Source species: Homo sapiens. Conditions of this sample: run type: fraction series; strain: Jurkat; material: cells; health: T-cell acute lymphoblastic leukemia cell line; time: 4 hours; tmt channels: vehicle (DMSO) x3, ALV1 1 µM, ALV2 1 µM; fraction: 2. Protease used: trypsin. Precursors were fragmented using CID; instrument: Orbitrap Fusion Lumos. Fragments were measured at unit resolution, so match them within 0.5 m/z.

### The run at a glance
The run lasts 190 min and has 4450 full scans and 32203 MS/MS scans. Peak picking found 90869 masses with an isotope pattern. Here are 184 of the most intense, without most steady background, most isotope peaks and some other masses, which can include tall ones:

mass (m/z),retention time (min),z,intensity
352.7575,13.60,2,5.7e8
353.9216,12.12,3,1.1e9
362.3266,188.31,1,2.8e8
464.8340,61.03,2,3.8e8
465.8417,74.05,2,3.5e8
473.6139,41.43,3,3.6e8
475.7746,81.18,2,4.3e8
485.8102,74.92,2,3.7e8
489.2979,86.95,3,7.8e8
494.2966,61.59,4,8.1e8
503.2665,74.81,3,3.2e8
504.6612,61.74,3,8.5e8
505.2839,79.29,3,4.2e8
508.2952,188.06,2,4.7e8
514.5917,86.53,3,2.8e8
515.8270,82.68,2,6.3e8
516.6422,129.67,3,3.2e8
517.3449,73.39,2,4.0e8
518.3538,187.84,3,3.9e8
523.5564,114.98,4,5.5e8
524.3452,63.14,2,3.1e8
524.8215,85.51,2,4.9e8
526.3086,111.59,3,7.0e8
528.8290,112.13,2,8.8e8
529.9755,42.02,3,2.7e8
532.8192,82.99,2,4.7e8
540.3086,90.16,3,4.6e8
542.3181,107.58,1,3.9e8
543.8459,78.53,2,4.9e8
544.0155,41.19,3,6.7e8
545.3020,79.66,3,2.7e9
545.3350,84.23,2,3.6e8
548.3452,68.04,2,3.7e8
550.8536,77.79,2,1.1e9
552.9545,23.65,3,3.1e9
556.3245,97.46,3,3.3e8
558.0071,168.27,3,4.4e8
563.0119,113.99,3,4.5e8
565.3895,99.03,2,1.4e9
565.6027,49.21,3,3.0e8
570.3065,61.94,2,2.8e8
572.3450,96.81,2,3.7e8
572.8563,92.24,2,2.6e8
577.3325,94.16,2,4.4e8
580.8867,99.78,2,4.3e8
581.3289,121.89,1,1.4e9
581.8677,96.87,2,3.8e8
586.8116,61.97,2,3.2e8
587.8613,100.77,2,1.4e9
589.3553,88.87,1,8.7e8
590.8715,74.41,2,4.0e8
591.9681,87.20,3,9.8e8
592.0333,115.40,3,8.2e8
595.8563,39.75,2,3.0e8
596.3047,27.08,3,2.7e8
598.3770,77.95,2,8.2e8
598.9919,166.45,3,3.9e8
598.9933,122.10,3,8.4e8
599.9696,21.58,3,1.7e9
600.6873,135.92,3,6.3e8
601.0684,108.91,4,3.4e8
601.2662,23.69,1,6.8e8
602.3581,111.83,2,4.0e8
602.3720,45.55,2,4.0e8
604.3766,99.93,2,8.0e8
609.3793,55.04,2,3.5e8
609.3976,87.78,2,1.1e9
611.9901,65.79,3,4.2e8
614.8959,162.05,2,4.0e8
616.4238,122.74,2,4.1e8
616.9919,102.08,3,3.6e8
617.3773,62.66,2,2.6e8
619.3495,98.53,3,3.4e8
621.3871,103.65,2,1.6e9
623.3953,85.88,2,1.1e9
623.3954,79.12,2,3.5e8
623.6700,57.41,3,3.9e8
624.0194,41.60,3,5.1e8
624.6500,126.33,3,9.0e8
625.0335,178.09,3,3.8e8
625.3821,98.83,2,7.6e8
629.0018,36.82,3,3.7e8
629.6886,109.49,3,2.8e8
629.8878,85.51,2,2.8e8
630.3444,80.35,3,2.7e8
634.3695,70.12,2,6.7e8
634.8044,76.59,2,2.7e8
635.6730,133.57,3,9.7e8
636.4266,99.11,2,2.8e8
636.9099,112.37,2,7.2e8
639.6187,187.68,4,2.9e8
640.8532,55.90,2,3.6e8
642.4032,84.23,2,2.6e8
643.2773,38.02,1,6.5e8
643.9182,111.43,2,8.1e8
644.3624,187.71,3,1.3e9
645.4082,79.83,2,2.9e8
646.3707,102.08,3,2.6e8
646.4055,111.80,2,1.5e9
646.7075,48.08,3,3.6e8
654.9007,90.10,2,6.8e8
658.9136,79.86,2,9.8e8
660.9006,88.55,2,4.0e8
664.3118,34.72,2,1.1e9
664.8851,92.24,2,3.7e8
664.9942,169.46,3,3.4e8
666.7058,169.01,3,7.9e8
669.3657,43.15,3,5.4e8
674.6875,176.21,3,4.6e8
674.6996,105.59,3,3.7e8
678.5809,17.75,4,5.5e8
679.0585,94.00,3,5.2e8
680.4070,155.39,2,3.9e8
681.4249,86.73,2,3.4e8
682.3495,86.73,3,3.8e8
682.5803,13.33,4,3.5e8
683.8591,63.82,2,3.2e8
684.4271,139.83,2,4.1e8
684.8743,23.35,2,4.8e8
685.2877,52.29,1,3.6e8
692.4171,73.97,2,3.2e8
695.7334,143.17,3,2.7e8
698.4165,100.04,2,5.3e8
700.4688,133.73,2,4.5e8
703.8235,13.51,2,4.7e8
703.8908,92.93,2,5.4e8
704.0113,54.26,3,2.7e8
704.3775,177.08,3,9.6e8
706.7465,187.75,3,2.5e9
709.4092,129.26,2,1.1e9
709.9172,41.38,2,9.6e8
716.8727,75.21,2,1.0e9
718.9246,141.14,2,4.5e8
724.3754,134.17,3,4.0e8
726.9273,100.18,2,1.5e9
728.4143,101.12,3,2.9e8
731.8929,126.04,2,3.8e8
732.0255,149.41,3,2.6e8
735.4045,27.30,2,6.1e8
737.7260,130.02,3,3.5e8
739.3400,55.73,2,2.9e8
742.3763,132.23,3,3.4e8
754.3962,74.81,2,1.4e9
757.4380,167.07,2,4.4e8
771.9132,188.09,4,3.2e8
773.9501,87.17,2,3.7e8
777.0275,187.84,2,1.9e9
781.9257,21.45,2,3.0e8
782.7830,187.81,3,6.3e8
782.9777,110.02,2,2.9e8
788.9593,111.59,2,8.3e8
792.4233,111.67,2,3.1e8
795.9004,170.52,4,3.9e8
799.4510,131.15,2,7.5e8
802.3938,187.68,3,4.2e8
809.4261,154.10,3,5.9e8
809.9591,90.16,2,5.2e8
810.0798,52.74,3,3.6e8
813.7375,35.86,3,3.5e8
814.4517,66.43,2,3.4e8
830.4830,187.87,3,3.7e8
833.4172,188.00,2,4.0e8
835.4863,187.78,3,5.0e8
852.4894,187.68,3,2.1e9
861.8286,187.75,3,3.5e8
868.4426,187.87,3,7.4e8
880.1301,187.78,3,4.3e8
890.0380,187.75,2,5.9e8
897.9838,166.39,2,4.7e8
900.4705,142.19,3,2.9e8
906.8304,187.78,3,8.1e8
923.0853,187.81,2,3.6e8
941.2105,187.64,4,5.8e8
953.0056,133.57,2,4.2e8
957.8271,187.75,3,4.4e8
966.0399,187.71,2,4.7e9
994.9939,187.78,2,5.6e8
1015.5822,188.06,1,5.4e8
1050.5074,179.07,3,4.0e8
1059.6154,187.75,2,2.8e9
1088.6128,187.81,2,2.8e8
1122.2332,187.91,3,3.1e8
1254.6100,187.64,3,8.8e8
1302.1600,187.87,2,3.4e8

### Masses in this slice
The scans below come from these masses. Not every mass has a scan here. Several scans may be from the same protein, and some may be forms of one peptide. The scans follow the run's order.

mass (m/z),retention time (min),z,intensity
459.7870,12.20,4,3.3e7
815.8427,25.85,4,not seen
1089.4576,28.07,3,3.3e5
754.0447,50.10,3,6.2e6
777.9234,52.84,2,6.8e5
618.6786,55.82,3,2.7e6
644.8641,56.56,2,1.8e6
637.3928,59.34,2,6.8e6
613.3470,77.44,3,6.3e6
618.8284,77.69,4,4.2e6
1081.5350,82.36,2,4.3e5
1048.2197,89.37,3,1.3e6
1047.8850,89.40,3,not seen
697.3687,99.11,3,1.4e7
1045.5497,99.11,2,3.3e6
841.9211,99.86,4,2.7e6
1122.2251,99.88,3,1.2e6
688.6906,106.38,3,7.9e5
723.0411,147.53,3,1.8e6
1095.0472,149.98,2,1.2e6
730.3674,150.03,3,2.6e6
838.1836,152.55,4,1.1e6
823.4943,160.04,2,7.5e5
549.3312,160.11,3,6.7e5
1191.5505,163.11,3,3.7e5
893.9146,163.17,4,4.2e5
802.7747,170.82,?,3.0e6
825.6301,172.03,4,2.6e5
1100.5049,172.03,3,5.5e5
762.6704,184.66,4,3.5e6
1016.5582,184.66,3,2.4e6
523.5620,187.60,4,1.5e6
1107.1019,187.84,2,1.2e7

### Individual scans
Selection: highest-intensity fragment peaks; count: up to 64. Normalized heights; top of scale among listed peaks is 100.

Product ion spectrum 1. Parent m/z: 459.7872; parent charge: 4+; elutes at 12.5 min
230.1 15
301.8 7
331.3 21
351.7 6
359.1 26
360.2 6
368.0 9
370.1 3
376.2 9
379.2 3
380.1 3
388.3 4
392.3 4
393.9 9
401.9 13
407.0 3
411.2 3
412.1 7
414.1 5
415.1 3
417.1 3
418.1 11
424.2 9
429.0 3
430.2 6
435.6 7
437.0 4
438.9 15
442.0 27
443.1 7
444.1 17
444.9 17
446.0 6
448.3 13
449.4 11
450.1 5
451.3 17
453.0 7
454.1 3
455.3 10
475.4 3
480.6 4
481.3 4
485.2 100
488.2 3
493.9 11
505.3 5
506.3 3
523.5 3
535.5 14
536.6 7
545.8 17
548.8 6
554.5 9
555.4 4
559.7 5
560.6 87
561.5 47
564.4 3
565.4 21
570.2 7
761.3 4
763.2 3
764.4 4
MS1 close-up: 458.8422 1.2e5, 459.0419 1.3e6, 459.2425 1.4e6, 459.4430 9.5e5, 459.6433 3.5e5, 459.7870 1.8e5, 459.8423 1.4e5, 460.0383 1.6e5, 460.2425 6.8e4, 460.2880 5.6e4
Top hit: not identified

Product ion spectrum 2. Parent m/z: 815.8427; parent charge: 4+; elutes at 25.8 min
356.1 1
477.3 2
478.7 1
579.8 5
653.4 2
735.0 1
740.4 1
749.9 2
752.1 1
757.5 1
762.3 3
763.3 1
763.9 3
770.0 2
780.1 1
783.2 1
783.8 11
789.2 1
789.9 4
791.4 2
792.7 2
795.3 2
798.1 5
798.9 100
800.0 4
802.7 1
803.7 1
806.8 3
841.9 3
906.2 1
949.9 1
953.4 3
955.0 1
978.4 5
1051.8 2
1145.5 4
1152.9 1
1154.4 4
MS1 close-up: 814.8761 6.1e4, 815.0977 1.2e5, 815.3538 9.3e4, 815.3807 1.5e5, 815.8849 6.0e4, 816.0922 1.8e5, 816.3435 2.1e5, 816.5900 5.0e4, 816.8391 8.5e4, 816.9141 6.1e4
Top hit: [+229.1629]-HC[+57.0215]DSINSDFGSESGGC[+57.0215]GDSSPGPSASQGPR with a sodium ion in place of a proton (+21.982 Da) (unlocalised)
Probability: 40%
Source protein: Serine/threonine-protein kinase Nek9 (NEK9, Q8TD19), if the peptide is right
Ions assigned: 477.3 [y10++], 579.8 [b8++], 653.4 [b9++], 770.0 [y16++], 841.9 [y18++], 953.4 [y10], 978.4 [y21++], 1051.8 [y22++], 1145.5 [b20-H2O++], 1154.4 [b20++]

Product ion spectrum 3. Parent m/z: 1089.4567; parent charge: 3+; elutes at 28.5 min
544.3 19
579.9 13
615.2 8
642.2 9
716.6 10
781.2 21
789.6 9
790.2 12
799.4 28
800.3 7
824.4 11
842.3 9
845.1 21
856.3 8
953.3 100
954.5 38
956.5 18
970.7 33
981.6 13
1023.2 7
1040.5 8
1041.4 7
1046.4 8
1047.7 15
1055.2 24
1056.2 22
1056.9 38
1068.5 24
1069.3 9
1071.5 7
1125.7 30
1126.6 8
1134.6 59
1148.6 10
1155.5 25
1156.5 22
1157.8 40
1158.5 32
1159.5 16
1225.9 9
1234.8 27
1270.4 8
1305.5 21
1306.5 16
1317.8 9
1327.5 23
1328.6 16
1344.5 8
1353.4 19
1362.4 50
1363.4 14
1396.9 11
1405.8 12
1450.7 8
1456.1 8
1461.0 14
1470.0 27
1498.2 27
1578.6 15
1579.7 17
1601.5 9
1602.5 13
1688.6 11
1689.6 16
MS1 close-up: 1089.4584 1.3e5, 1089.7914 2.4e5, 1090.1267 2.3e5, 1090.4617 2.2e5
Top hit: [+229.1629]-HC[+57.0215]DSINSDFGSESGGC[+57.0215]GDS[+27.9949]SPGPSASQGPR
Probability: 55%
Lower-ranked matches: [+229.1629]-HC[+57.0215]DSINSDFGSESGGC[+57.0215]GDSS[+27.9949]PGPSASQGPR, 35%
Source protein: Serine/threonine-protein kinase Nek9 (NEK9, Q8TD19)
Ions assigned (first sequence): 544.3 [y5], 579.9 [b8++], 615.2 [y6], 642.2 [b3], 799.4 [y8], 800.3 [y8 M+1], 824.4 [b5-H2O], 842.3 [b5], 845.1 [y18++], 856.3 [y9], 953.3 [y10 or y20++], 956.5 [b6], 970.7 [b16++], 981.6 [y21++], 1040.5 [y11], 1055.2 [y22++], 1148.6 [b20-H2O++], 1155.5 [y12], 1156.5 [y12 M+1], 1157.8 [b20++], 1225.9 [b22-NH3++ or b22-H2O++], 1234.8 [b22++], 1270.4 [y13], 1305.5 [b9], 1306.5 [b9 M+1], 1327.5 [y14], 1328.6 [y14 M+1], 1344.5 [b10-H2O], 1405.8 [b26++], 1450.7 [y29++], 1461.0 [b27-NH3++ or b27-H2O++], 1470.0 [b27++], 1498.2 [b28++], 1578.6 [b12], 1579.7 [b12 M+1], 1601.5 [y17], 1688.6 [y18]

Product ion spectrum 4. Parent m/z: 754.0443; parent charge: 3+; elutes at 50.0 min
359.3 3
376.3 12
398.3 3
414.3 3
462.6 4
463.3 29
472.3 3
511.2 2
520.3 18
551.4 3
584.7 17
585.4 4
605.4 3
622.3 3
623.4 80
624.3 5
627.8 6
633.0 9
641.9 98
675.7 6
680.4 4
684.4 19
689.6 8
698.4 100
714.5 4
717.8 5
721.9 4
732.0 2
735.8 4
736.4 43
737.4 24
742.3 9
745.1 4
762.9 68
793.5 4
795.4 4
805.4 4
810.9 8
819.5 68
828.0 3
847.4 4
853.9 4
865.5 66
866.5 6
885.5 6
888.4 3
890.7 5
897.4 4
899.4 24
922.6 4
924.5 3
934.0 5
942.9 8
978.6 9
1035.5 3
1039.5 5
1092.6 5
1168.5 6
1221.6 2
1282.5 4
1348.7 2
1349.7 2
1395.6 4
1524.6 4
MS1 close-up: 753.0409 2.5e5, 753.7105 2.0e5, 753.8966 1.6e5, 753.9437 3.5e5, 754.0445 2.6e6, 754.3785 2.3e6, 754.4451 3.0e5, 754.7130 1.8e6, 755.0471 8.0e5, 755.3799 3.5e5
Top hit: [+229.1629]-AIHEDEDENIEIC[+57.0215]SK[+229.1629]
Probability: 99%
Source protein: Serine/threonine-protein kinase Nek1 (NEK1, Q96PY6)
Ions assigned: 359.3 [y1-NH3], 376.3 [y1], 398.3 [b5++], 414.3 [b2], 463.3 [y2], 511.2 [b7-H2O++], 520.3 [b7++], 551.4 [b3], 584.7 [b8++], 605.4 [y3-H2O], 623.4 [y3], 624.3 [y3 M+1], 633.0 [b9-H2O++], 641.9 [b9++], 680.4 [b4], 698.4 [b10++], 736.4 [y4], 737.4 [y4 M+1], 762.9 [b11++], 795.4 [b5], 819.5 [b12++], 847.4 [y5-H2O], 865.5 [y5], 866.5 [y5 M+1], 899.4 [b13++], 924.5 [b6], 942.9 [b14++], 978.6 [y6], 1039.5 [b7], 1092.6 [y7], 1168.5 [b8], 1221.6 [y8], 1282.5 [b9], 1395.6 [b10], 1524.6 [b11]

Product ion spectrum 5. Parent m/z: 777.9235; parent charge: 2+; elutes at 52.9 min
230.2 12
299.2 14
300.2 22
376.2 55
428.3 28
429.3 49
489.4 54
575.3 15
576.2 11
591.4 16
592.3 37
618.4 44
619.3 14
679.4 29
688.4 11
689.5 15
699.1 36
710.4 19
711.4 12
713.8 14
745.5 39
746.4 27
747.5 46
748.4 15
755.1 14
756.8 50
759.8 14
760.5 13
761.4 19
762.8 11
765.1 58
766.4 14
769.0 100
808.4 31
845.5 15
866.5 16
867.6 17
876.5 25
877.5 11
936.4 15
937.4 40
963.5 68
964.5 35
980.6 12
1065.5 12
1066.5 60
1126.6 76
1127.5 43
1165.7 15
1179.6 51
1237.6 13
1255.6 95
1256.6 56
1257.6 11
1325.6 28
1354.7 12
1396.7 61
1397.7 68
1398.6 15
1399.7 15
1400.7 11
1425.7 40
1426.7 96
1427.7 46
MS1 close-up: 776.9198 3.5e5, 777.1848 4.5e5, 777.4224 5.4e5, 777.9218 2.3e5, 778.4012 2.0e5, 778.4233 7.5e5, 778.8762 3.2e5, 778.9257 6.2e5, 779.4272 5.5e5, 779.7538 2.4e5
Top hit: [+229.1629]-C[+57.0215]GQLGVGN[+0.9840]YK[+229.1629]
Probability: 15%
Lower-ranked matches: [+229.1629]-C[+57.0215]GQ[+0.9840]LGVGNYK[+229.1629], 15%
Source protein: Serine/threonine-protein kinase Nek9 (NEK9, Q8TD19), if the peptide is right
Ions assigned (first sequence): 376.2 [y1], 429.3 [b2-H2O], 575.3 [b3], 688.4 [b4], 745.5 [b5], 769.0 [prec-H2O++], 867.6 [y6], 980.6 [y7], 1165.7 [y9], 1179.6 [b9]

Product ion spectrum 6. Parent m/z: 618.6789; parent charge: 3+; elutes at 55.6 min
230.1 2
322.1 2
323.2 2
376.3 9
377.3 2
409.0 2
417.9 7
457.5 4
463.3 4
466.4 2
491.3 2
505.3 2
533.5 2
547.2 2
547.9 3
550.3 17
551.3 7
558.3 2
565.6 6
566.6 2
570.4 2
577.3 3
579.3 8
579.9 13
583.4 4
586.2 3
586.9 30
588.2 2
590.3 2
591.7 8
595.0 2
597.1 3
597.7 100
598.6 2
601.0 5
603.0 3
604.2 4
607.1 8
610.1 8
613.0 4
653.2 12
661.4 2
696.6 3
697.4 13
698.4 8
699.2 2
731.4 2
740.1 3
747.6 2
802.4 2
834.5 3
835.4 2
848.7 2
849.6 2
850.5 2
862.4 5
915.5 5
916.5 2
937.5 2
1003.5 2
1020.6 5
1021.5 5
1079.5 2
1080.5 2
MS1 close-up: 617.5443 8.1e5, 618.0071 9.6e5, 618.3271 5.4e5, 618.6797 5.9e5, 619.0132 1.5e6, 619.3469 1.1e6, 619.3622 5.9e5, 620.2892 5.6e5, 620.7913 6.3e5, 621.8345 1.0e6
Top hit: [+229.1629]-M[+15.9949]IISGTTAHFSSK[+229.1629]
Probability: 99%
Source protein: Endoplasmic reticulum aminopeptidase 2 (ERAP2, Q6P179)
Ions assigned: 376.3 [y1], 463.3 [y2], 550.3 [y3], 551.3 [y3 M+1], 579.3 [b9++], 653.2 [b10++], 696.6 [b11++], 697.4 [y4], 834.5 [y5], 1020.6 [b8]

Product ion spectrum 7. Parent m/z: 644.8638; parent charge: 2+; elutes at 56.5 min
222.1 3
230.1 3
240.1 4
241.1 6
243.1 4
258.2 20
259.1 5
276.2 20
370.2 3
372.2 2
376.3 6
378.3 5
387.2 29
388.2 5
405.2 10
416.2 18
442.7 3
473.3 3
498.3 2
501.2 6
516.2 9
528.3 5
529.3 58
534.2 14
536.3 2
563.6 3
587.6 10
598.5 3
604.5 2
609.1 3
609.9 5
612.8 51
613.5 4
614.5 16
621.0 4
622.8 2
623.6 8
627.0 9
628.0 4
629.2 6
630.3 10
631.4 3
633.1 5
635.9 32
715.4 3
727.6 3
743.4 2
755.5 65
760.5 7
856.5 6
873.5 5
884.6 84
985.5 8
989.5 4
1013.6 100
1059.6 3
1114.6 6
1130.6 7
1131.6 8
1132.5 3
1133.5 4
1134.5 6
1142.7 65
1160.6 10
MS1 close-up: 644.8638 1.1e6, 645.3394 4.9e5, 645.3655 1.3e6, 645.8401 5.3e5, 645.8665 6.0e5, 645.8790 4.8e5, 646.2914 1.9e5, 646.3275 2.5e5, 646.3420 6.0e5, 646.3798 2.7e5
Top hit: no peptide assigned

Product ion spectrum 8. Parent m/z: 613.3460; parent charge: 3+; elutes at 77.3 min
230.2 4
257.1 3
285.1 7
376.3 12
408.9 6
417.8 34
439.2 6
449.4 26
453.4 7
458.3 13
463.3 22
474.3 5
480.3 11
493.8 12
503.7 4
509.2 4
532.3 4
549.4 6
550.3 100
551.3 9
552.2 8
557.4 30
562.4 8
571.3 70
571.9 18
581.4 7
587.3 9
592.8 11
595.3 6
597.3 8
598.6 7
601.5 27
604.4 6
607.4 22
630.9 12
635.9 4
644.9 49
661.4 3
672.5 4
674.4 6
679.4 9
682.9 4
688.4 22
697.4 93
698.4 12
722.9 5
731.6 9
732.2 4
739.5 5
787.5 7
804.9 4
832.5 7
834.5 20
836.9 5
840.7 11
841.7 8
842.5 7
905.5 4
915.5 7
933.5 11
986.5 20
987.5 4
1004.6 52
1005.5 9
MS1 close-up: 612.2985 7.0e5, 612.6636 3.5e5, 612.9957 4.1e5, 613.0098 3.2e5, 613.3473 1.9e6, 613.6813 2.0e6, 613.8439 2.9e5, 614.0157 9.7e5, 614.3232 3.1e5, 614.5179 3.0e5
Compared with scan 6, this peptide measures about 16.00 Da lighter. The peaks in common include that scan's y1, y2, y3, y4 and y5. Moved by the same mass, divided by the ion's charge: scan 6's b8 to 1004.6, b9++ to 571.3, b10++ to 644.9, b11++ to 688.4.
Top hit: [+229.1629]-MIISGTTAHFSSK[+229.1629]
Probability: 99%
Source protein: Endoplasmic reticulum aminopeptidase 2 (ERAP2, Q6P179)
Ions assigned: 376.3 [y1], 417.8 [y5++ or y10+++], 453.4 [y6++], 458.3 [b7-H2O++], 463.3 [y2], 474.3 [b2], 493.8 [b8-H2O++], 503.7 [y7++], 532.3 [y3-H2O], 550.3 [y3], 551.3 [y3 M+1], 571.3 [b9++], 587.3 [b3], 607.4 [prec-H2O+++], 635.9 [b10-H2O++], 644.9 [b10++], 674.4 [b4], 679.4 [y4-H2O or b11-H2O++], 682.9 [y11++], 688.4 [b11++], 697.4 [y4], 698.4 [y4 M+1], 722.9 [b12-H2O++], 739.5 [y12++], 832.5 [b6], 834.5 [y5], 905.5 [y6], 915.5 [b7-H2O], 933.5 [b7], 986.5 [b8-H2O], 987.5 [b8-H2O M+1], 1004.6 [b8], 1005.5 [b8 M+1]

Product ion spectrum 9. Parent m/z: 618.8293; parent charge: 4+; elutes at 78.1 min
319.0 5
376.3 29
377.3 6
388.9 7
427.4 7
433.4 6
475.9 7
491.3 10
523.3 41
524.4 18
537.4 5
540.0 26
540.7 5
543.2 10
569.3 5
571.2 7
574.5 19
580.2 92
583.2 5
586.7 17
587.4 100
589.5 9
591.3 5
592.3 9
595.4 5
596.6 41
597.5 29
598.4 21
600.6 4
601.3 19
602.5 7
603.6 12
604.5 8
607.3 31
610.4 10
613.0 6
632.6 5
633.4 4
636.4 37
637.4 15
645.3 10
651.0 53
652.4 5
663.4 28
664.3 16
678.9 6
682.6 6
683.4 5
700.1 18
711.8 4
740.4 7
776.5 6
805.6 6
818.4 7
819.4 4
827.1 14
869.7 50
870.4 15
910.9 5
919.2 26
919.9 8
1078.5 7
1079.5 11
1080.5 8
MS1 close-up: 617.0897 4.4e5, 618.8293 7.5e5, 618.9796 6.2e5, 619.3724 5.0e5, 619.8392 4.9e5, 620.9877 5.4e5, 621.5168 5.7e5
Top hit: [+229.1629]-HC[+57.0215]LTHIC[+57.0215]QDTNQVLFK[+229.1629]
Probability: 80%
Source protein: KAT8 regulatory NSL complex subunit 2 (KANSL2, Q9H9L4), if the peptide is right
Ions assigned: 376.3 [y1], 377.3 [y1 M+1], 523.3 [y2], 524.4 [y2 M+1], 540.0 [y7++], 580.2 [b12+++], 636.4 [y3], 637.4 [y3 M+1], 651.0 [b14+++], 805.6 [b11++], 869.7 [b12++], 919.2 [b13++], 1078.5 [y7]

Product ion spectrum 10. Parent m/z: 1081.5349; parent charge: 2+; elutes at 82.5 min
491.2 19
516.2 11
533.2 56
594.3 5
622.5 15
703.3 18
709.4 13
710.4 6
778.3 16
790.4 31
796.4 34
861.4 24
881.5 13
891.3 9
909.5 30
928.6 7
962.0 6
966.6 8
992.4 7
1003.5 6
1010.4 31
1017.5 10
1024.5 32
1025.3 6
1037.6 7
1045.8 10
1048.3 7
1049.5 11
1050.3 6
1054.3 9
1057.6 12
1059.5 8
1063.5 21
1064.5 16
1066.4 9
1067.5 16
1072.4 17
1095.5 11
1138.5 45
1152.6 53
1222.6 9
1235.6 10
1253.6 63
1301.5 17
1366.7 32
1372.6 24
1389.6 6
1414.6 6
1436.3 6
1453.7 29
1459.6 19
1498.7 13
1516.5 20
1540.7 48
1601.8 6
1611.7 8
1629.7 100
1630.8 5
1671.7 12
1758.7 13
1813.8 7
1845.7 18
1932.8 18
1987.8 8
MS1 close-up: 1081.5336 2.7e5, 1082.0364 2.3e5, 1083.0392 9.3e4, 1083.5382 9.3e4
Top hit: [+229.1629]-SSSMSSLTGAYASGIPSSSR
Probability: 99%
Source protein: Nuclear envelope pore membrane protein POM 121 (POM121, Q96HA1)
Ions assigned: 491.2 [b3], 516.2 [y5-NH3], 533.2 [y5], 594.3 [a4], 622.5 [b4], 703.3 [y7], 709.4 [b5], 710.4 [b5 M+1], 778.3 [b6-H2O], 790.4 [y8], 796.4 [b6], 861.4 [y9], 881.5 [a7], 891.3 [b7-H2O], 909.5 [b7], 992.4 [b8-H2O], 1010.4 [b8], 1024.5 [y10], 1049.5 [b9-H2O], 1050.3 [b9-H2O M+1], 1067.5 [b9], 1072.4 [prec-H2O++], 1095.5 [y11], 1138.5 [b10], 1152.6 [y12], 1235.6 [y13-H2O], 1253.6 [y13], 1301.5 [b11], 1366.7 [y14], 1372.6 [b12], 1453.7 [y15], 1459.6 [b13], 1498.7 [b14-H2O], 1516.5 [b14], 1540.7 [y16], 1601.8 [a15], 1611.7 [b15-H2O], 1629.7 [b15], 1630.8 [b15 M+1], 1671.7 [y17], 1758.7 [y18], 1813.8 [b17], 1845.7 [y19]

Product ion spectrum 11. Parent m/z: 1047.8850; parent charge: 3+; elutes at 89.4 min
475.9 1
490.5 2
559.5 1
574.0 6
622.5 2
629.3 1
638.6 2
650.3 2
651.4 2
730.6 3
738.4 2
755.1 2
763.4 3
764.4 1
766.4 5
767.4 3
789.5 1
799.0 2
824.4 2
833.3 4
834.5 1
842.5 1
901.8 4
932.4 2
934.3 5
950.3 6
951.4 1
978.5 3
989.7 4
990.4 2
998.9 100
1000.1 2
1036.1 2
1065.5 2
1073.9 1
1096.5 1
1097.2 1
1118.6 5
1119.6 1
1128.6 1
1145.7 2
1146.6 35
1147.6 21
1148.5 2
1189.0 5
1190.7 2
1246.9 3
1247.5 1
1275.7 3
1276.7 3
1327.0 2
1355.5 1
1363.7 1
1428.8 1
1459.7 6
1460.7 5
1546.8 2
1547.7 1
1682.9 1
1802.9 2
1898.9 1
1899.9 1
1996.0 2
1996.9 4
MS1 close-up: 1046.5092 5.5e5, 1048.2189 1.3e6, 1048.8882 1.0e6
Top hit: [+229.1629]-GGPTSHPSPVPPPASSPSPLSGSALC[+57.0215]GGK[+229.1629]
Probability: 99%
Source protein: Transcription initiation factor TFIID subunit 6 (TAF6, P49848)
Ions assigned: 574.0 [b10++], 622.5 [b11++], 638.6 [y11++], 650.3 [y4], 730.6 [y13++], 763.4 [y5], 764.4 [y5 M+1], 766.4 [b6], 767.4 [b6 M+1], 932.4 [b8-H2O], 934.3 [b18++], 978.5 [y8], 989.7 [y19-H2O++], 998.9 [y19++], 1065.5 [y9], 1118.6 [a10], 1146.6 [b10], 1147.6 [b10 M+1], 1246.9 [b25++], 1275.7 [y11], 1276.7 [y11 M+1], 1459.7 [y13], 1460.7 [y13 M+1], 1546.8 [y14], 1547.7 [y14 M+1], 1898.9 [y18], 1899.9 [y18 M+1]

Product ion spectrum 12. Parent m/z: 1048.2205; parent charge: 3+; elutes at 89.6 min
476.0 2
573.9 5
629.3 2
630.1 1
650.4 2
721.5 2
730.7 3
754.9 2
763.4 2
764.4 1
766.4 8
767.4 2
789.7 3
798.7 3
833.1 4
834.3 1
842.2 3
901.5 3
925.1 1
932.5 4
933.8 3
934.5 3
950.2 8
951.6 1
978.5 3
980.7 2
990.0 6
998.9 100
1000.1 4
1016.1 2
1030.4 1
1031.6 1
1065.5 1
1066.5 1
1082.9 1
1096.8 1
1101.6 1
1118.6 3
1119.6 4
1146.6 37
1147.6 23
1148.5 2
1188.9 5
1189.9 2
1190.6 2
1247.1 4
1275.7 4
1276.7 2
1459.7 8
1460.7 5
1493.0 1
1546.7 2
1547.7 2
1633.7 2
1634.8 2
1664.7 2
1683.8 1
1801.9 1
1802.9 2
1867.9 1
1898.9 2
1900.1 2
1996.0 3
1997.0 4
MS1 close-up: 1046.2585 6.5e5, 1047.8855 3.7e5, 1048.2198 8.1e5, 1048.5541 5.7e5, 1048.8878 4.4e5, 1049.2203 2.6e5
Top hit: [+229.1629]-GGPTSHPSPVPPPASSPSPLSGSALC[+57.0215]GGK[+229.1629] at M+1
Probability: 99%
Source protein: Transcription initiation factor TFIID subunit 6 (TAF6, P49848)
Ions assigned: 573.9 [b10++], 629.3 [b5], 650.4 [y4], 763.4 [y5], 764.4 [y5 M+1], 766.4 [b6], 767.4 [b6 M+1], 798.7 [b15++], 842.2 [b16++], 901.5 [y17++], 932.5 [b8-H2O], 950.2 [y18++], 978.5 [y8], 998.9 [y19++], 1065.5 [y9], 1118.6 [a10], 1146.6 [b10], 1147.6 [b10 M+1], 1188.9 [y23++], 1190.6 [b24++], 1275.7 [y11], 1276.7 [y11 M+1], 1459.7 [y13], 1460.7 [y13 M+1], 1546.7 [y14], 1801.9 [y17], 1898.9 [y18], 1900.1 [y18 M+1], 1996.0 [y19], 1997.0 [y19 M+1]

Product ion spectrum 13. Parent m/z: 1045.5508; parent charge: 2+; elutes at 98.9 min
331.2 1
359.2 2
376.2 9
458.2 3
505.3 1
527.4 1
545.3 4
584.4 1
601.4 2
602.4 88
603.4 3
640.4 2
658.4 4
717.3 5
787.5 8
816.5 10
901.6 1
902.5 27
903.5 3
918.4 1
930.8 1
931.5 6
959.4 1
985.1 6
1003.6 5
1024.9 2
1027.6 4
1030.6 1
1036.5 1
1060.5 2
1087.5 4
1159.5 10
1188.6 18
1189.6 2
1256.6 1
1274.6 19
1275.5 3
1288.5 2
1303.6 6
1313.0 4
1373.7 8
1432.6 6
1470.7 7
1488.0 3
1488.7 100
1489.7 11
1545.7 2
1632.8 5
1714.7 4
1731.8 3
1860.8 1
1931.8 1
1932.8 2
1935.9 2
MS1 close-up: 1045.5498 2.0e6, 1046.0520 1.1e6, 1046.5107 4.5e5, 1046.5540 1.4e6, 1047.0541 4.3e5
Top hit: [+229.1629]-EVSIEDTGVDVDPEK[+229.1629]
Probability: 99%
Source protein: Cytoskeleton-associated protein 2 (CKAP2, Q8WWK9)
Ions assigned: 331.2 [a1], 376.2 [y1], 458.2 [b2], 505.3 [y2], 527.4 [b3-H2O], 545.3 [b3], 602.4 [y3], 603.4 [y3 M+1], 640.4 [b4-H2O], 658.4 [b4], 717.3 [y4], 787.5 [b5], 816.5 [y5], 902.5 [b6], 903.5 [b6 M+1], 931.5 [y6], 1003.6 [b7], 1060.5 [b8], 1087.5 [y8], 1159.5 [b9], 1188.6 [y9], 1189.6 [y9 M+1], 1256.6 [b10-H2O], 1274.6 [b10], 1275.5 [b10 M+1], 1303.6 [y10], 1373.7 [b11], 1432.6 [y11], 1470.7 [b12-H2O], 1488.7 [b12], 1489.7 [b12 M+1], 1545.7 [y12], 1632.8 [y13], 1731.8 [y14]

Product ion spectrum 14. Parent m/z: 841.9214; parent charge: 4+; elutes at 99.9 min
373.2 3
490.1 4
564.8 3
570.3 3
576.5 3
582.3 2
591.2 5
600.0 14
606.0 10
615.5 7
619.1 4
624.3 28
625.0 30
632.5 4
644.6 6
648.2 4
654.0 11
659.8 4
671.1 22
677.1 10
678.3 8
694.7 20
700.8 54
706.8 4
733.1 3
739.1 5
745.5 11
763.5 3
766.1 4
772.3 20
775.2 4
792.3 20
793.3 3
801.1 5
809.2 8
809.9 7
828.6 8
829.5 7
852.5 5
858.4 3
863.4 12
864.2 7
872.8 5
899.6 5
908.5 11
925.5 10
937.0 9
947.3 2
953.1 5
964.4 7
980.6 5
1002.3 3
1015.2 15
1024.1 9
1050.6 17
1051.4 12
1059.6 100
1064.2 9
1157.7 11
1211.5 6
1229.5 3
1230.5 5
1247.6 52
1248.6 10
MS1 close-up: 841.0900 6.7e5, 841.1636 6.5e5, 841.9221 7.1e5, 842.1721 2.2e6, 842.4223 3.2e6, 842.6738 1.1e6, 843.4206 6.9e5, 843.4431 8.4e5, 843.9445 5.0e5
Top hit: [+229.1629]-FVGVIPQYHSSVNSAGSSAPVSTANSTEDAR
Probability: 99%
Source protein: Raftlin (RFTN1, Q14699)
Ions assigned: 490.1 [y4], 591.2 [y5], 624.3 [y12++], 632.5 [b4], 659.8 [y13++], 678.3 [y6], 745.5 [b5], 792.3 [y7], 793.3 [y7 M+1], 863.4 [y8], 908.5 [b15++], 937.0 [b16++], 964.4 [y9], 980.6 [b17++], 1015.2 [b18-H2O++], 1024.1 [b18++], 1050.6 [b19-H2O++], 1051.4 [y10], 1059.6 [b19++], 1157.7 [b21++], 1230.5 [y12-NH3], 1247.6 [y12], 1248.6 [y12 M+1]

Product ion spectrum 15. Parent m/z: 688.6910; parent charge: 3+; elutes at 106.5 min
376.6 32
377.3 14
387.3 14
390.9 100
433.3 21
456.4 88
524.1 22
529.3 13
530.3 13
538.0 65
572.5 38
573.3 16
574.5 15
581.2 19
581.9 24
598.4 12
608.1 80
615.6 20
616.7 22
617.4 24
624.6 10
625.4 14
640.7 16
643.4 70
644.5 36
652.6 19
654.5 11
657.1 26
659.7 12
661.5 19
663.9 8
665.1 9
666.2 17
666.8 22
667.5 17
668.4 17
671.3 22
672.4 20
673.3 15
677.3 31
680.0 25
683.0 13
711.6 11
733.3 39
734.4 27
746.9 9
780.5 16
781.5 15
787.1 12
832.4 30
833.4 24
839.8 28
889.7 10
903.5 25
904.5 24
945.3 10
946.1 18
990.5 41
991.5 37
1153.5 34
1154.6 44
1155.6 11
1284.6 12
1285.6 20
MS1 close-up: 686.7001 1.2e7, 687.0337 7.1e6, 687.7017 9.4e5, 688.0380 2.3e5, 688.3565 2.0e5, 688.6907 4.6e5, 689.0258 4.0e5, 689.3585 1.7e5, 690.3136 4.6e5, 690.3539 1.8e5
Top hit: [+229.1629]-VSNLHMYSAVC[+57.0215]ADVIR
Probability: 99%
Source protein: Translation initiation factor eIF2B subunit epsilon (EIF2B5, Q13144)
Ions assigned: 387.3 [y3], 390.9 [b5++], 456.4 [b6++], 530.3 [b3], 538.0 [b7++], 573.3 [y5], 581.2 [b8++], 625.4 [b4-H2O], 643.4 [b4], 644.5 [b4 M+1], 666.8 [b10++], 711.6 [y12++], 733.3 [y6], 780.5 [b5], 832.4 [y7], 839.8 [b13++], 903.5 [y8], 990.5 [y9], 1153.5 [y10], 1284.6 [y11]

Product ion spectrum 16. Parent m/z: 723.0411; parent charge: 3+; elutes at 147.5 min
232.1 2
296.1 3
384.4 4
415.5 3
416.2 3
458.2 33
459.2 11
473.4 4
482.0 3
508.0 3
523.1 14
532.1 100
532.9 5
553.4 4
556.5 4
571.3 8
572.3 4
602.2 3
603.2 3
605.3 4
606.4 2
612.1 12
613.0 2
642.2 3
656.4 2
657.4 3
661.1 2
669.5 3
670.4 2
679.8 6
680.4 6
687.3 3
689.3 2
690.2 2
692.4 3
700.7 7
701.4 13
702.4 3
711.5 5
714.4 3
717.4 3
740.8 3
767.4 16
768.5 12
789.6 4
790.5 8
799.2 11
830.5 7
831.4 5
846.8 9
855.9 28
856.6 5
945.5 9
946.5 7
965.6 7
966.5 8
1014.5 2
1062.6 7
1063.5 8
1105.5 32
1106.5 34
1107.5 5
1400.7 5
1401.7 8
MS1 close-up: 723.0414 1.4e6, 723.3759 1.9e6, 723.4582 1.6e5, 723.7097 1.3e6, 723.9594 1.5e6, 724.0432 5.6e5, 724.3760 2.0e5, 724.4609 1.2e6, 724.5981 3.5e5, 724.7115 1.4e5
Top hit: [+229.1629]-TEAWLDC[+57.0215]PPTPVLPEGR
Probability: 99%
Source protein: Kelch domain-containing protein 3 (KLHDC3, Q9BQ90)
Ions assigned: 232.1 [y2], 384.4 [y7++], 458.2 [y4], 459.2 [y4 M+1], 532.1 [y10++], 571.3 [y5], 572.3 [y5 M+1], 612.1 [y11++], 669.5 [y12++], 767.4 [y7], 799.2 [b12++], 830.5 [b5], 846.8 [b13-H2O++ or b13-NH3++], 855.9 [b13++], 945.5 [b6], 965.6 [y9], 1062.6 [y10], 1105.5 [b7], 1400.7 [b10]

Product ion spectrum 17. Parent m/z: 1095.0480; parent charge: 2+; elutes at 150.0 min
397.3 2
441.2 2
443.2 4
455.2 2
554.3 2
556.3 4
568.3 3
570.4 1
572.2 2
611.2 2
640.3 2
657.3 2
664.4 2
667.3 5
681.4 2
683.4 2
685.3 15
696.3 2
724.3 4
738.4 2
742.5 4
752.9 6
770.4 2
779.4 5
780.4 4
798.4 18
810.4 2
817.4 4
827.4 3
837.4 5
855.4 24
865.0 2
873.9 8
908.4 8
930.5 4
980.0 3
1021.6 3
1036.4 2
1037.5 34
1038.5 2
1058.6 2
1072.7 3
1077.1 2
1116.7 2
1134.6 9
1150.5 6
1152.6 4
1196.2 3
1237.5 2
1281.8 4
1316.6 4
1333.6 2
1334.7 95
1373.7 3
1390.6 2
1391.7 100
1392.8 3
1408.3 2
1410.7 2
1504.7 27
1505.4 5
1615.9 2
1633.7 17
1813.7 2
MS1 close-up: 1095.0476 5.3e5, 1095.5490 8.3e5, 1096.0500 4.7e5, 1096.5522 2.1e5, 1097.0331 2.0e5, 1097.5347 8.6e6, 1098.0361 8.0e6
Top hit: DDVLLELGPSIEEDC[+57.0215]QK[+229.1629]
Probability: 99%
Source protein: Myeloid differentiation primary response protein MyD88 (MYD88, Q99836)
Ions assigned: 443.2 [b4], 556.3 [b5], 657.3 [a6], 664.4 [y3], 667.3 [b6-H2O], 685.3 [b6], 752.9 [y11++], 770.4 [a7], 779.4 [y4], 798.4 [b7], 817.4 [y12++], 827.4 [a8], 837.4 [b8-H2O], 855.4 [b8], 873.9 [y13++], 908.4 [y5], 930.5 [y14++], 980.0 [y15++], 1021.6 [b10-H2O], 1037.5 [y6], 1038.5 [y6 M+1], 1134.6 [b11-H2O], 1150.5 [y7], 1152.6 [b11], 1237.5 [y8], 1281.8 [b12], 1316.6 [y9-H2O], 1334.7 [y9], 1373.7 [y10-H2O], 1391.7 [y10], 1410.7 [b13], 1504.7 [y11], 1633.7 [y12]

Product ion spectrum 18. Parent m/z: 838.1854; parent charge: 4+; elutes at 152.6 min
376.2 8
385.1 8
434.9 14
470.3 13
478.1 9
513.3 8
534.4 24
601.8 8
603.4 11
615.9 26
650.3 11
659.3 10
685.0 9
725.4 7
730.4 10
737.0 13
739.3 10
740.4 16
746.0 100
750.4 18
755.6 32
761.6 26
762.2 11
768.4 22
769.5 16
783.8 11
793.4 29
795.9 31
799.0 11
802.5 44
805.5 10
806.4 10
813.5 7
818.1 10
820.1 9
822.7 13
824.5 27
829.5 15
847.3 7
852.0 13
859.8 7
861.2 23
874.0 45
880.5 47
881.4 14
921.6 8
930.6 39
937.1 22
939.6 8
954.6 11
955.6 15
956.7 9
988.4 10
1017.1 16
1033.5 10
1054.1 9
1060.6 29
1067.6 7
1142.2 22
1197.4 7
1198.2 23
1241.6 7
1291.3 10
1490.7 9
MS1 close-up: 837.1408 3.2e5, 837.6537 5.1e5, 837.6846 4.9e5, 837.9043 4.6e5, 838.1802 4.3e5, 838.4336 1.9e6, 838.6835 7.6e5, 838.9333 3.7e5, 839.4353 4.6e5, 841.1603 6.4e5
Top hit: [+229.1629]-YPIHQAQYSC[+57.0215]LGVLPTVC[+57.0215]WNGYHK[+229.1629]
Probability: 99%
Source protein: Nuclear envelope pore membrane protein POM 121 (POM121, Q96HA1)
Ions assigned: 376.2 [y1], 434.9 [b5++], 470.3 [b6++], 513.3 [y2], 534.4 [b7++], 603.4 [b3], 615.9 [b8++], 659.3 [b9++ or y3-NH3], 739.3 [b10++], 740.4 [b4], 746.0 [y10++], 795.9 [b11++], 802.5 [y11++], 824.5 [b12++], 829.5 [y5-H2O], 847.3 [y5], 852.0 [y12++], 874.0 [b13++], 880.5 [y13++], 921.6 [b6-H2O or b14-H2O++], 930.6 [b14++], 937.1 [y14++], 939.6 [b6], 1017.1 [y15++], 1033.5 [y6], 1060.6 [y16++], 1067.6 [b7], 1142.2 [y17++], 1241.6 [y19++], 1490.7 [y10]

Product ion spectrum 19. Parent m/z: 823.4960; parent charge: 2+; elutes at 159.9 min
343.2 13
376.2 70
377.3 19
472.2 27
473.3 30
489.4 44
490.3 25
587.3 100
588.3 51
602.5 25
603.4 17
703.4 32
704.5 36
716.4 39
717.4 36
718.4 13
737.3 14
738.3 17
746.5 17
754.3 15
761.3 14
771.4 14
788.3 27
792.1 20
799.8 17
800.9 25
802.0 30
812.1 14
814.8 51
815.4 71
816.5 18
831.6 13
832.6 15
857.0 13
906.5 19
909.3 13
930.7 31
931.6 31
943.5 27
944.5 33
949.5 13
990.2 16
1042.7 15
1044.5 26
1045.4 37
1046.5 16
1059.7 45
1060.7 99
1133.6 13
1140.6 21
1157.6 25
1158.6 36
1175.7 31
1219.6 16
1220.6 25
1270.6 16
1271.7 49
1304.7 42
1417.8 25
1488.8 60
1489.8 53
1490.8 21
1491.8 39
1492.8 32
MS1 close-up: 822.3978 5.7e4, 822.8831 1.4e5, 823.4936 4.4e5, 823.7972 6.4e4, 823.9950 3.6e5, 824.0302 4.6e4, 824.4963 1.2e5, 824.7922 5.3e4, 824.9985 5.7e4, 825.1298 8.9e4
Top hit: [+229.1629]-LEDEVQTLLK[+229.1629]
Probability: 99%
Source protein: HAUS augmin-like complex subunit 3 (HAUS3, Q68CZ6)
Ions assigned: 343.2 [b1], 376.2 [y1], 377.3 [y1 M+1], 472.2 [b2], 489.4 [y2], 587.3 [b3], 588.3 [b3 M+1], 602.5 [y3], 703.4 [y4], 716.4 [b4], 814.8 [prec-H2O++], 815.4 [b5], 816.5 [b5 M+1], 831.6 [y5], 930.7 [y6], 943.5 [b6], 1042.7 [y7-NH3], 1044.5 [b7], 1059.7 [y7], 1140.6 [b8-NH3], 1157.6 [b8], 1270.6 [b9]

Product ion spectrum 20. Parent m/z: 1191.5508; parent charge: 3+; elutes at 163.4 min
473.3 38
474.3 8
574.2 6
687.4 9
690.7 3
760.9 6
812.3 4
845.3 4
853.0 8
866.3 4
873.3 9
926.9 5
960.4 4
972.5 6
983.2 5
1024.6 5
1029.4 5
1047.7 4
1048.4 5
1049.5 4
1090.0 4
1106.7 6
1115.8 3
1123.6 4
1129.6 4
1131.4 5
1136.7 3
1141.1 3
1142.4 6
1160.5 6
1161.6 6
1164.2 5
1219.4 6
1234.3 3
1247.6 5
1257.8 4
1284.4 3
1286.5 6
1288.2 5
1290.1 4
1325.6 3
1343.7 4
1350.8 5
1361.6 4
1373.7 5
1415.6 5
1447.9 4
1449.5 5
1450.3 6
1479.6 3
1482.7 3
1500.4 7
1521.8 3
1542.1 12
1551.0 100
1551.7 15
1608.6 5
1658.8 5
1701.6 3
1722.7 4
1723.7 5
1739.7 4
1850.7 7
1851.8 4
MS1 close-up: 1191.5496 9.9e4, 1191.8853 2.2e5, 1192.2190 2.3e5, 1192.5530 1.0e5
Top hit: [+229.1629]-NDDLWSSLSNSC[+57.0215]LESDFTSGGVC[+57.0215]HSDPK[+229.1629]
Probability: 99%
Source protein: Endoplasmic reticulum aminopeptidase 2 (ERAP2, Q6P179)
Ions assigned: 473.3 [y2], 474.3 [y2 M+1], 574.2 [b3], 687.4 [b4 or y11++], 760.9 [y12++], 853.0 [y14-H2O++], 873.3 [b5], 960.4 [b6], 972.5 [y6], 1029.4 [b7-H2O], 1106.7 [y18++], 1160.5 [b8], 1247.6 [b9], 1343.7 [b10-H2O], 1361.6 [b10], 1373.7 [y11], 1449.5 [b24++], 1542.1 [b26-NH3++ or b26-H2O++], 1551.0 [b26++], 1608.6 [b12], 1722.7 [y14], 1723.7 [y14 M+1], 1850.7 [b14]

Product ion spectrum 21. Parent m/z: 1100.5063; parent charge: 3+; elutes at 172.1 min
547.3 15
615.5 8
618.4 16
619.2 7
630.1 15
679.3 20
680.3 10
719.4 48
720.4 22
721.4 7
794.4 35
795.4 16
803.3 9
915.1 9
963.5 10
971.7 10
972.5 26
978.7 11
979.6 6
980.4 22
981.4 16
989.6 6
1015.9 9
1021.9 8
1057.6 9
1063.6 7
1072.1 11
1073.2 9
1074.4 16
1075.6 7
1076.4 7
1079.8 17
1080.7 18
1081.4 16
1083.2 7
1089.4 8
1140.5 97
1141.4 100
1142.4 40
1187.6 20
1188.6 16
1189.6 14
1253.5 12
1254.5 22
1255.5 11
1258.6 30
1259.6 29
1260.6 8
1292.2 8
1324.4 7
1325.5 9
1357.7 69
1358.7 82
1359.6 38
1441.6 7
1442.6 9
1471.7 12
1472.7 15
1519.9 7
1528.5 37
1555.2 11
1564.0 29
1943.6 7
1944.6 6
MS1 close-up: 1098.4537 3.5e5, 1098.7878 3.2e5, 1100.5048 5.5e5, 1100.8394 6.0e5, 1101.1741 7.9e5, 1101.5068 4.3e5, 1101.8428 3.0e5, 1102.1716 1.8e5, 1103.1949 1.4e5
Top hit: [+229.1629]-FAVATPEELAVNNDDC[+57.0215]AIC[+57.0215]WDSM[+15.9949]QAAR
Probability: 99%
Source protein: E3 ubiquitin-protein ligase AMFR (AMFR, Q9UKV5)
Ions assigned: 547.3 [b3], 618.4 [b4], 619.2 [b4 M+1], 630.1 [b10++], 679.3 [y6], 680.3 [y6 M+1], 719.4 [b5], 720.4 [b5 M+1], 794.4 [y7], 795.4 [y7 M+1], 915.1 [y15++], 971.7 [y16++], 980.4 [y8], 981.4 [y8 M+1], 1021.9 [y17++], 1080.7 [b18++], 1140.5 [y9], 1187.6 [b9], 1188.6 [b9 M+1], 1253.5 [y10], 1258.6 [b10], 1259.6 [b10 M+1], 1324.4 [y11], 1357.7 [b11], 1471.7 [b12]

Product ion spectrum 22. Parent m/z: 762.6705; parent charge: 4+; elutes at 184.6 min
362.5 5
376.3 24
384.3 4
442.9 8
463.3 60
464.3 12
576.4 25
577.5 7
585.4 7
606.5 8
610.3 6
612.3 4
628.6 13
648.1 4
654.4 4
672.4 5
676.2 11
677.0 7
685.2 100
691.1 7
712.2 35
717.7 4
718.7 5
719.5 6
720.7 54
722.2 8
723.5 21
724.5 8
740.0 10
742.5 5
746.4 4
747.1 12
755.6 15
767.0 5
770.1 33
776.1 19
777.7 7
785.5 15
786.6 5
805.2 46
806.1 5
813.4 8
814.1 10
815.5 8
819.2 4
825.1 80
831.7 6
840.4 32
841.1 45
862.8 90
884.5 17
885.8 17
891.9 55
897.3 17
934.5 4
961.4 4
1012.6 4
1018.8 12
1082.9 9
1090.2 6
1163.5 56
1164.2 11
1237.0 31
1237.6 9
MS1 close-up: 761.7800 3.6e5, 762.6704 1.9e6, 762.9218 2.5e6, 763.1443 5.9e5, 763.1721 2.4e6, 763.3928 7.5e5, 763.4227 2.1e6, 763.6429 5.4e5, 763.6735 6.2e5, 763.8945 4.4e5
Top hit: [+229.1629]-QNISLVQDQLAVSAQEHSFFLSK[+229.1629]
Probability: 99%
Source protein: HAUS augmin-like complex subunit 3 (HAUS3, Q68CZ6)
Ions assigned: 376.3 [y1], 463.3 [y2], 464.3 [y2 M+1], 576.4 [y3], 577.5 [y3 M+1], 585.4 [b3], 628.6 [b9++], 654.4 [b4-H2O], 672.4 [b4], 712.2 [y10++], 720.7 [b11++], 722.2 [y17+++], 723.5 [y4], 724.5 [y4 M+1], 746.4 [y11-H2O++], 755.6 [y11++], 770.1 [b12++], 785.5 [b5], 786.6 [b5 M+1], 805.2 [y12++], 813.4 [b13++], 840.4 [y13++], 884.5 [b6], 897.3 [y14++], 1012.6 [b7], 1018.8 [y16++], 1082.9 [y17++], 1163.5 [b19++], 1237.0 [b20++], 1237.6 [b9-H2O]

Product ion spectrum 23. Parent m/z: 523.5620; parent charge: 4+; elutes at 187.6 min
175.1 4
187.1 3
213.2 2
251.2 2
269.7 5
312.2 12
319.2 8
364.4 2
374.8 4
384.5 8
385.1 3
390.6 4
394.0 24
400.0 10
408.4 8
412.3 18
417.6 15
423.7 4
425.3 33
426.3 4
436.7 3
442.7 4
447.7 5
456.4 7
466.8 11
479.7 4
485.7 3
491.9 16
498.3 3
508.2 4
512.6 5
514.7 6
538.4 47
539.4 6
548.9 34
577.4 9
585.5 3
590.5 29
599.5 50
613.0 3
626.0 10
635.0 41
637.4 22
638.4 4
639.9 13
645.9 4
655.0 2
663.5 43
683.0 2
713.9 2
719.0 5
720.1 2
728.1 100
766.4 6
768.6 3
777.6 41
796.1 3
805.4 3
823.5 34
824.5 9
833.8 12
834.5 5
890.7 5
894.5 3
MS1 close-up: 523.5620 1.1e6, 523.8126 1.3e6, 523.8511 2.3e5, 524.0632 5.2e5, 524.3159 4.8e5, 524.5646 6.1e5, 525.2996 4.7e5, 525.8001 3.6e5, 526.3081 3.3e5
Top hit: [+229.1629]-RDLIALANTAGEVLLHR
Probability: 99%
Source protein: Anaphase-promoting complex subunit 4 (ANAPC4, Q9UJX5)
Ions assigned: 175.1 [y1], 251.2 [b2++], 269.7 [y4++], 312.2 [y2], 319.2 [y5++], 400.0 [b5++], 412.3 [y7++], 425.3 [y3], 426.3 [y3 M+1], 447.7 [y8++], 491.9 [b7++], 498.3 [y9++], 538.4 [y4], 539.4 [y4 M+1], 548.9 [b8++], 590.5 [b9-H2O++], 599.5 [b9++], 626.0 [b10-H2O++], 635.0 [b10++], 637.4 [y5], 639.9 [b16+++], 663.5 [b11++], 728.1 [b12++], 766.4 [y6], 777.6 [b13++], 796.1 [y15++], 805.4 [y7-H2O], 823.5 [y7], 824.5 [y7 M+1], 833.8 [b14++], 890.7 [b15++], 894.5 [y8]

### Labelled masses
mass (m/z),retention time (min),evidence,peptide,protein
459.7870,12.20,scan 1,not assigned,-
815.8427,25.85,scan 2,[+229.1629]-HC[+57.0215]DSINSDFGSESGGC[+57.0215]GDSSPGPSASQGPR with a sodium ion in place of a proton (+21.982 Da) (unlocalised) (only a guess),"NEK9, if the peptide is right"
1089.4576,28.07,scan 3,[+229.1629]-HC[+57.0215]DSINSDFGSESGGC[+57.0215]GDS[+27.9949]SPGPSASQGPR (site uncertain),NEK9
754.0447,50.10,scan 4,[+229.1629]-AIHEDEDENIEIC[+57.0215]SK[+229.1629],NEK1
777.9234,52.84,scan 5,[+229.1629]-C[+57.0215]GQLGVGN[+0.9840]YK[+229.1629] (only a guess),"NEK9, if the peptide is right"
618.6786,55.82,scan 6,[+229.1629]-M[+15.9949]IISGTTAHFSSK[+229.1629],ERAP2
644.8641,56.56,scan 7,not assigned,-
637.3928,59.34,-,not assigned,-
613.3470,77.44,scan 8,[+229.1629]-MIISGTTAHFSSK[+229.1629],ERAP2
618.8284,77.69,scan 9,[+229.1629]-HC[+57.0215]LTHIC[+57.0215]QDTNQVLFK[+229.1629] (uncertain),"KANSL2, if the peptide is right"
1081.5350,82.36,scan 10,[+229.1629]-SSSMSSLTGAYASGIPSSSR,POM121
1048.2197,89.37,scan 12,[+229.1629]-GGPTSHPSPVPPPASSPSPLSGSALC[+57.0215]GGK[+229.1629] at M+1,TAF6
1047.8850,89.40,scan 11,[+229.1629]-GGPTSHPSPVPPPASSPSPLSGSALC[+57.0215]GGK[+229.1629],TAF6
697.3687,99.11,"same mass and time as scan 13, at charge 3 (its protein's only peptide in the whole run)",[+229.1629]-EVSIEDTGVDVDPEK[+229.1629],CKAP2 (rests on one peptide)
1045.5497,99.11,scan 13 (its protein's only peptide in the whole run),[+229.1629]-EVSIEDTGVDVDPEK[+229.1629],CKAP2 (rests on one peptide)
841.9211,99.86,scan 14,[+229.1629]-FVGVIPQYHSSVNSAGSSAPVSTANSTEDAR,RFTN1
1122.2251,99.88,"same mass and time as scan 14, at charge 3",[+229.1629]-FVGVIPQYHSSVNSAGSSAPVSTANSTEDAR,RFTN1
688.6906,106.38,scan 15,[+229.1629]-VSNLHMYSAVC[+57.0215]ADVIR,EIF2B5
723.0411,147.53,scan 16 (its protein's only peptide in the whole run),[+229.1629]-TEAWLDC[+57.0215]PPTPVLPEGR,KLHDC3 (rests on one peptide)
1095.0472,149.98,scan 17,DDVLLELGPSIEEDC[+57.0215]QK[+229.1629],MYD88
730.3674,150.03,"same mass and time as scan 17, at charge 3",DDVLLELGPSIEEDC[+57.0215]QK[+229.1629],MYD88
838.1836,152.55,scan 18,[+229.1629]-YPIHQAQYSC[+57.0215]LGVLPTVC[+57.0215]WNGYHK[+229.1629],POM121
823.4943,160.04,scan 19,[+229.1629]-LEDEVQTLLK[+229.1629],HAUS3
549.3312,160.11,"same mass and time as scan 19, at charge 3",[+229.1629]-LEDEVQTLLK[+229.1629],HAUS3
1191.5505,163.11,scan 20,[+229.1629]-NDDLWSSLSNSC[+57.0215]LESDFTSGGVC[+57.0215]HSDPK[+229.1629],ERAP2
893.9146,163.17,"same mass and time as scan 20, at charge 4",[+229.1629]-NDDLWSSLSNSC[+57.0215]LESDFTSGGVC[+57.0215]HSDPK[+229.1629],ERAP2
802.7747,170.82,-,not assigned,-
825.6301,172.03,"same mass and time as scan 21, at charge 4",[+229.1629]-FAVATPEELAVNNDDC[+57.0215]AIC[+57.0215]WDSM[+15.9949]QAAR,AMFR
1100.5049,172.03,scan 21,[+229.1629]-FAVATPEELAVNNDDC[+57.0215]AIC[+57.0215]WDSM[+15.9949]QAAR,AMFR
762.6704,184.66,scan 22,[+229.1629]-QNISLVQDQLAVSAQEHSFFLSK[+229.1629],HAUS3
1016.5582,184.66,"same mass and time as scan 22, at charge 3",[+229.1629]-QNISLVQDQLAVSAQEHSFFLSK[+229.1629],HAUS3
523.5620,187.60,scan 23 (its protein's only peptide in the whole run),[+229.1629]-RDLIALANTAGEVLLHR,ANAPC4 (rests on one peptide)
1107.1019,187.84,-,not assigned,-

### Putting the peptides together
- Scans 6, 8 and 20: 2 peptides of Endoplasmic reticulum aminopeptidase 2 (ERAP2, Q6P179). These scans cover residues 492-519 and 896-908 of its 960 residues.
- Scans 10 and 18: 2 peptides of Nuclear envelope pore membrane protein POM 121 (POM121, Q96HA1). These scans cover residues 232-255 and 391-410 of its 1249 residues.
- Scans 19 and 22: 2 peptides of HAUS augmin-like complex subunit 3 (HAUS3, Q68CZ6). These scans cover residues 102-111 and 480-502 of its 603 residues.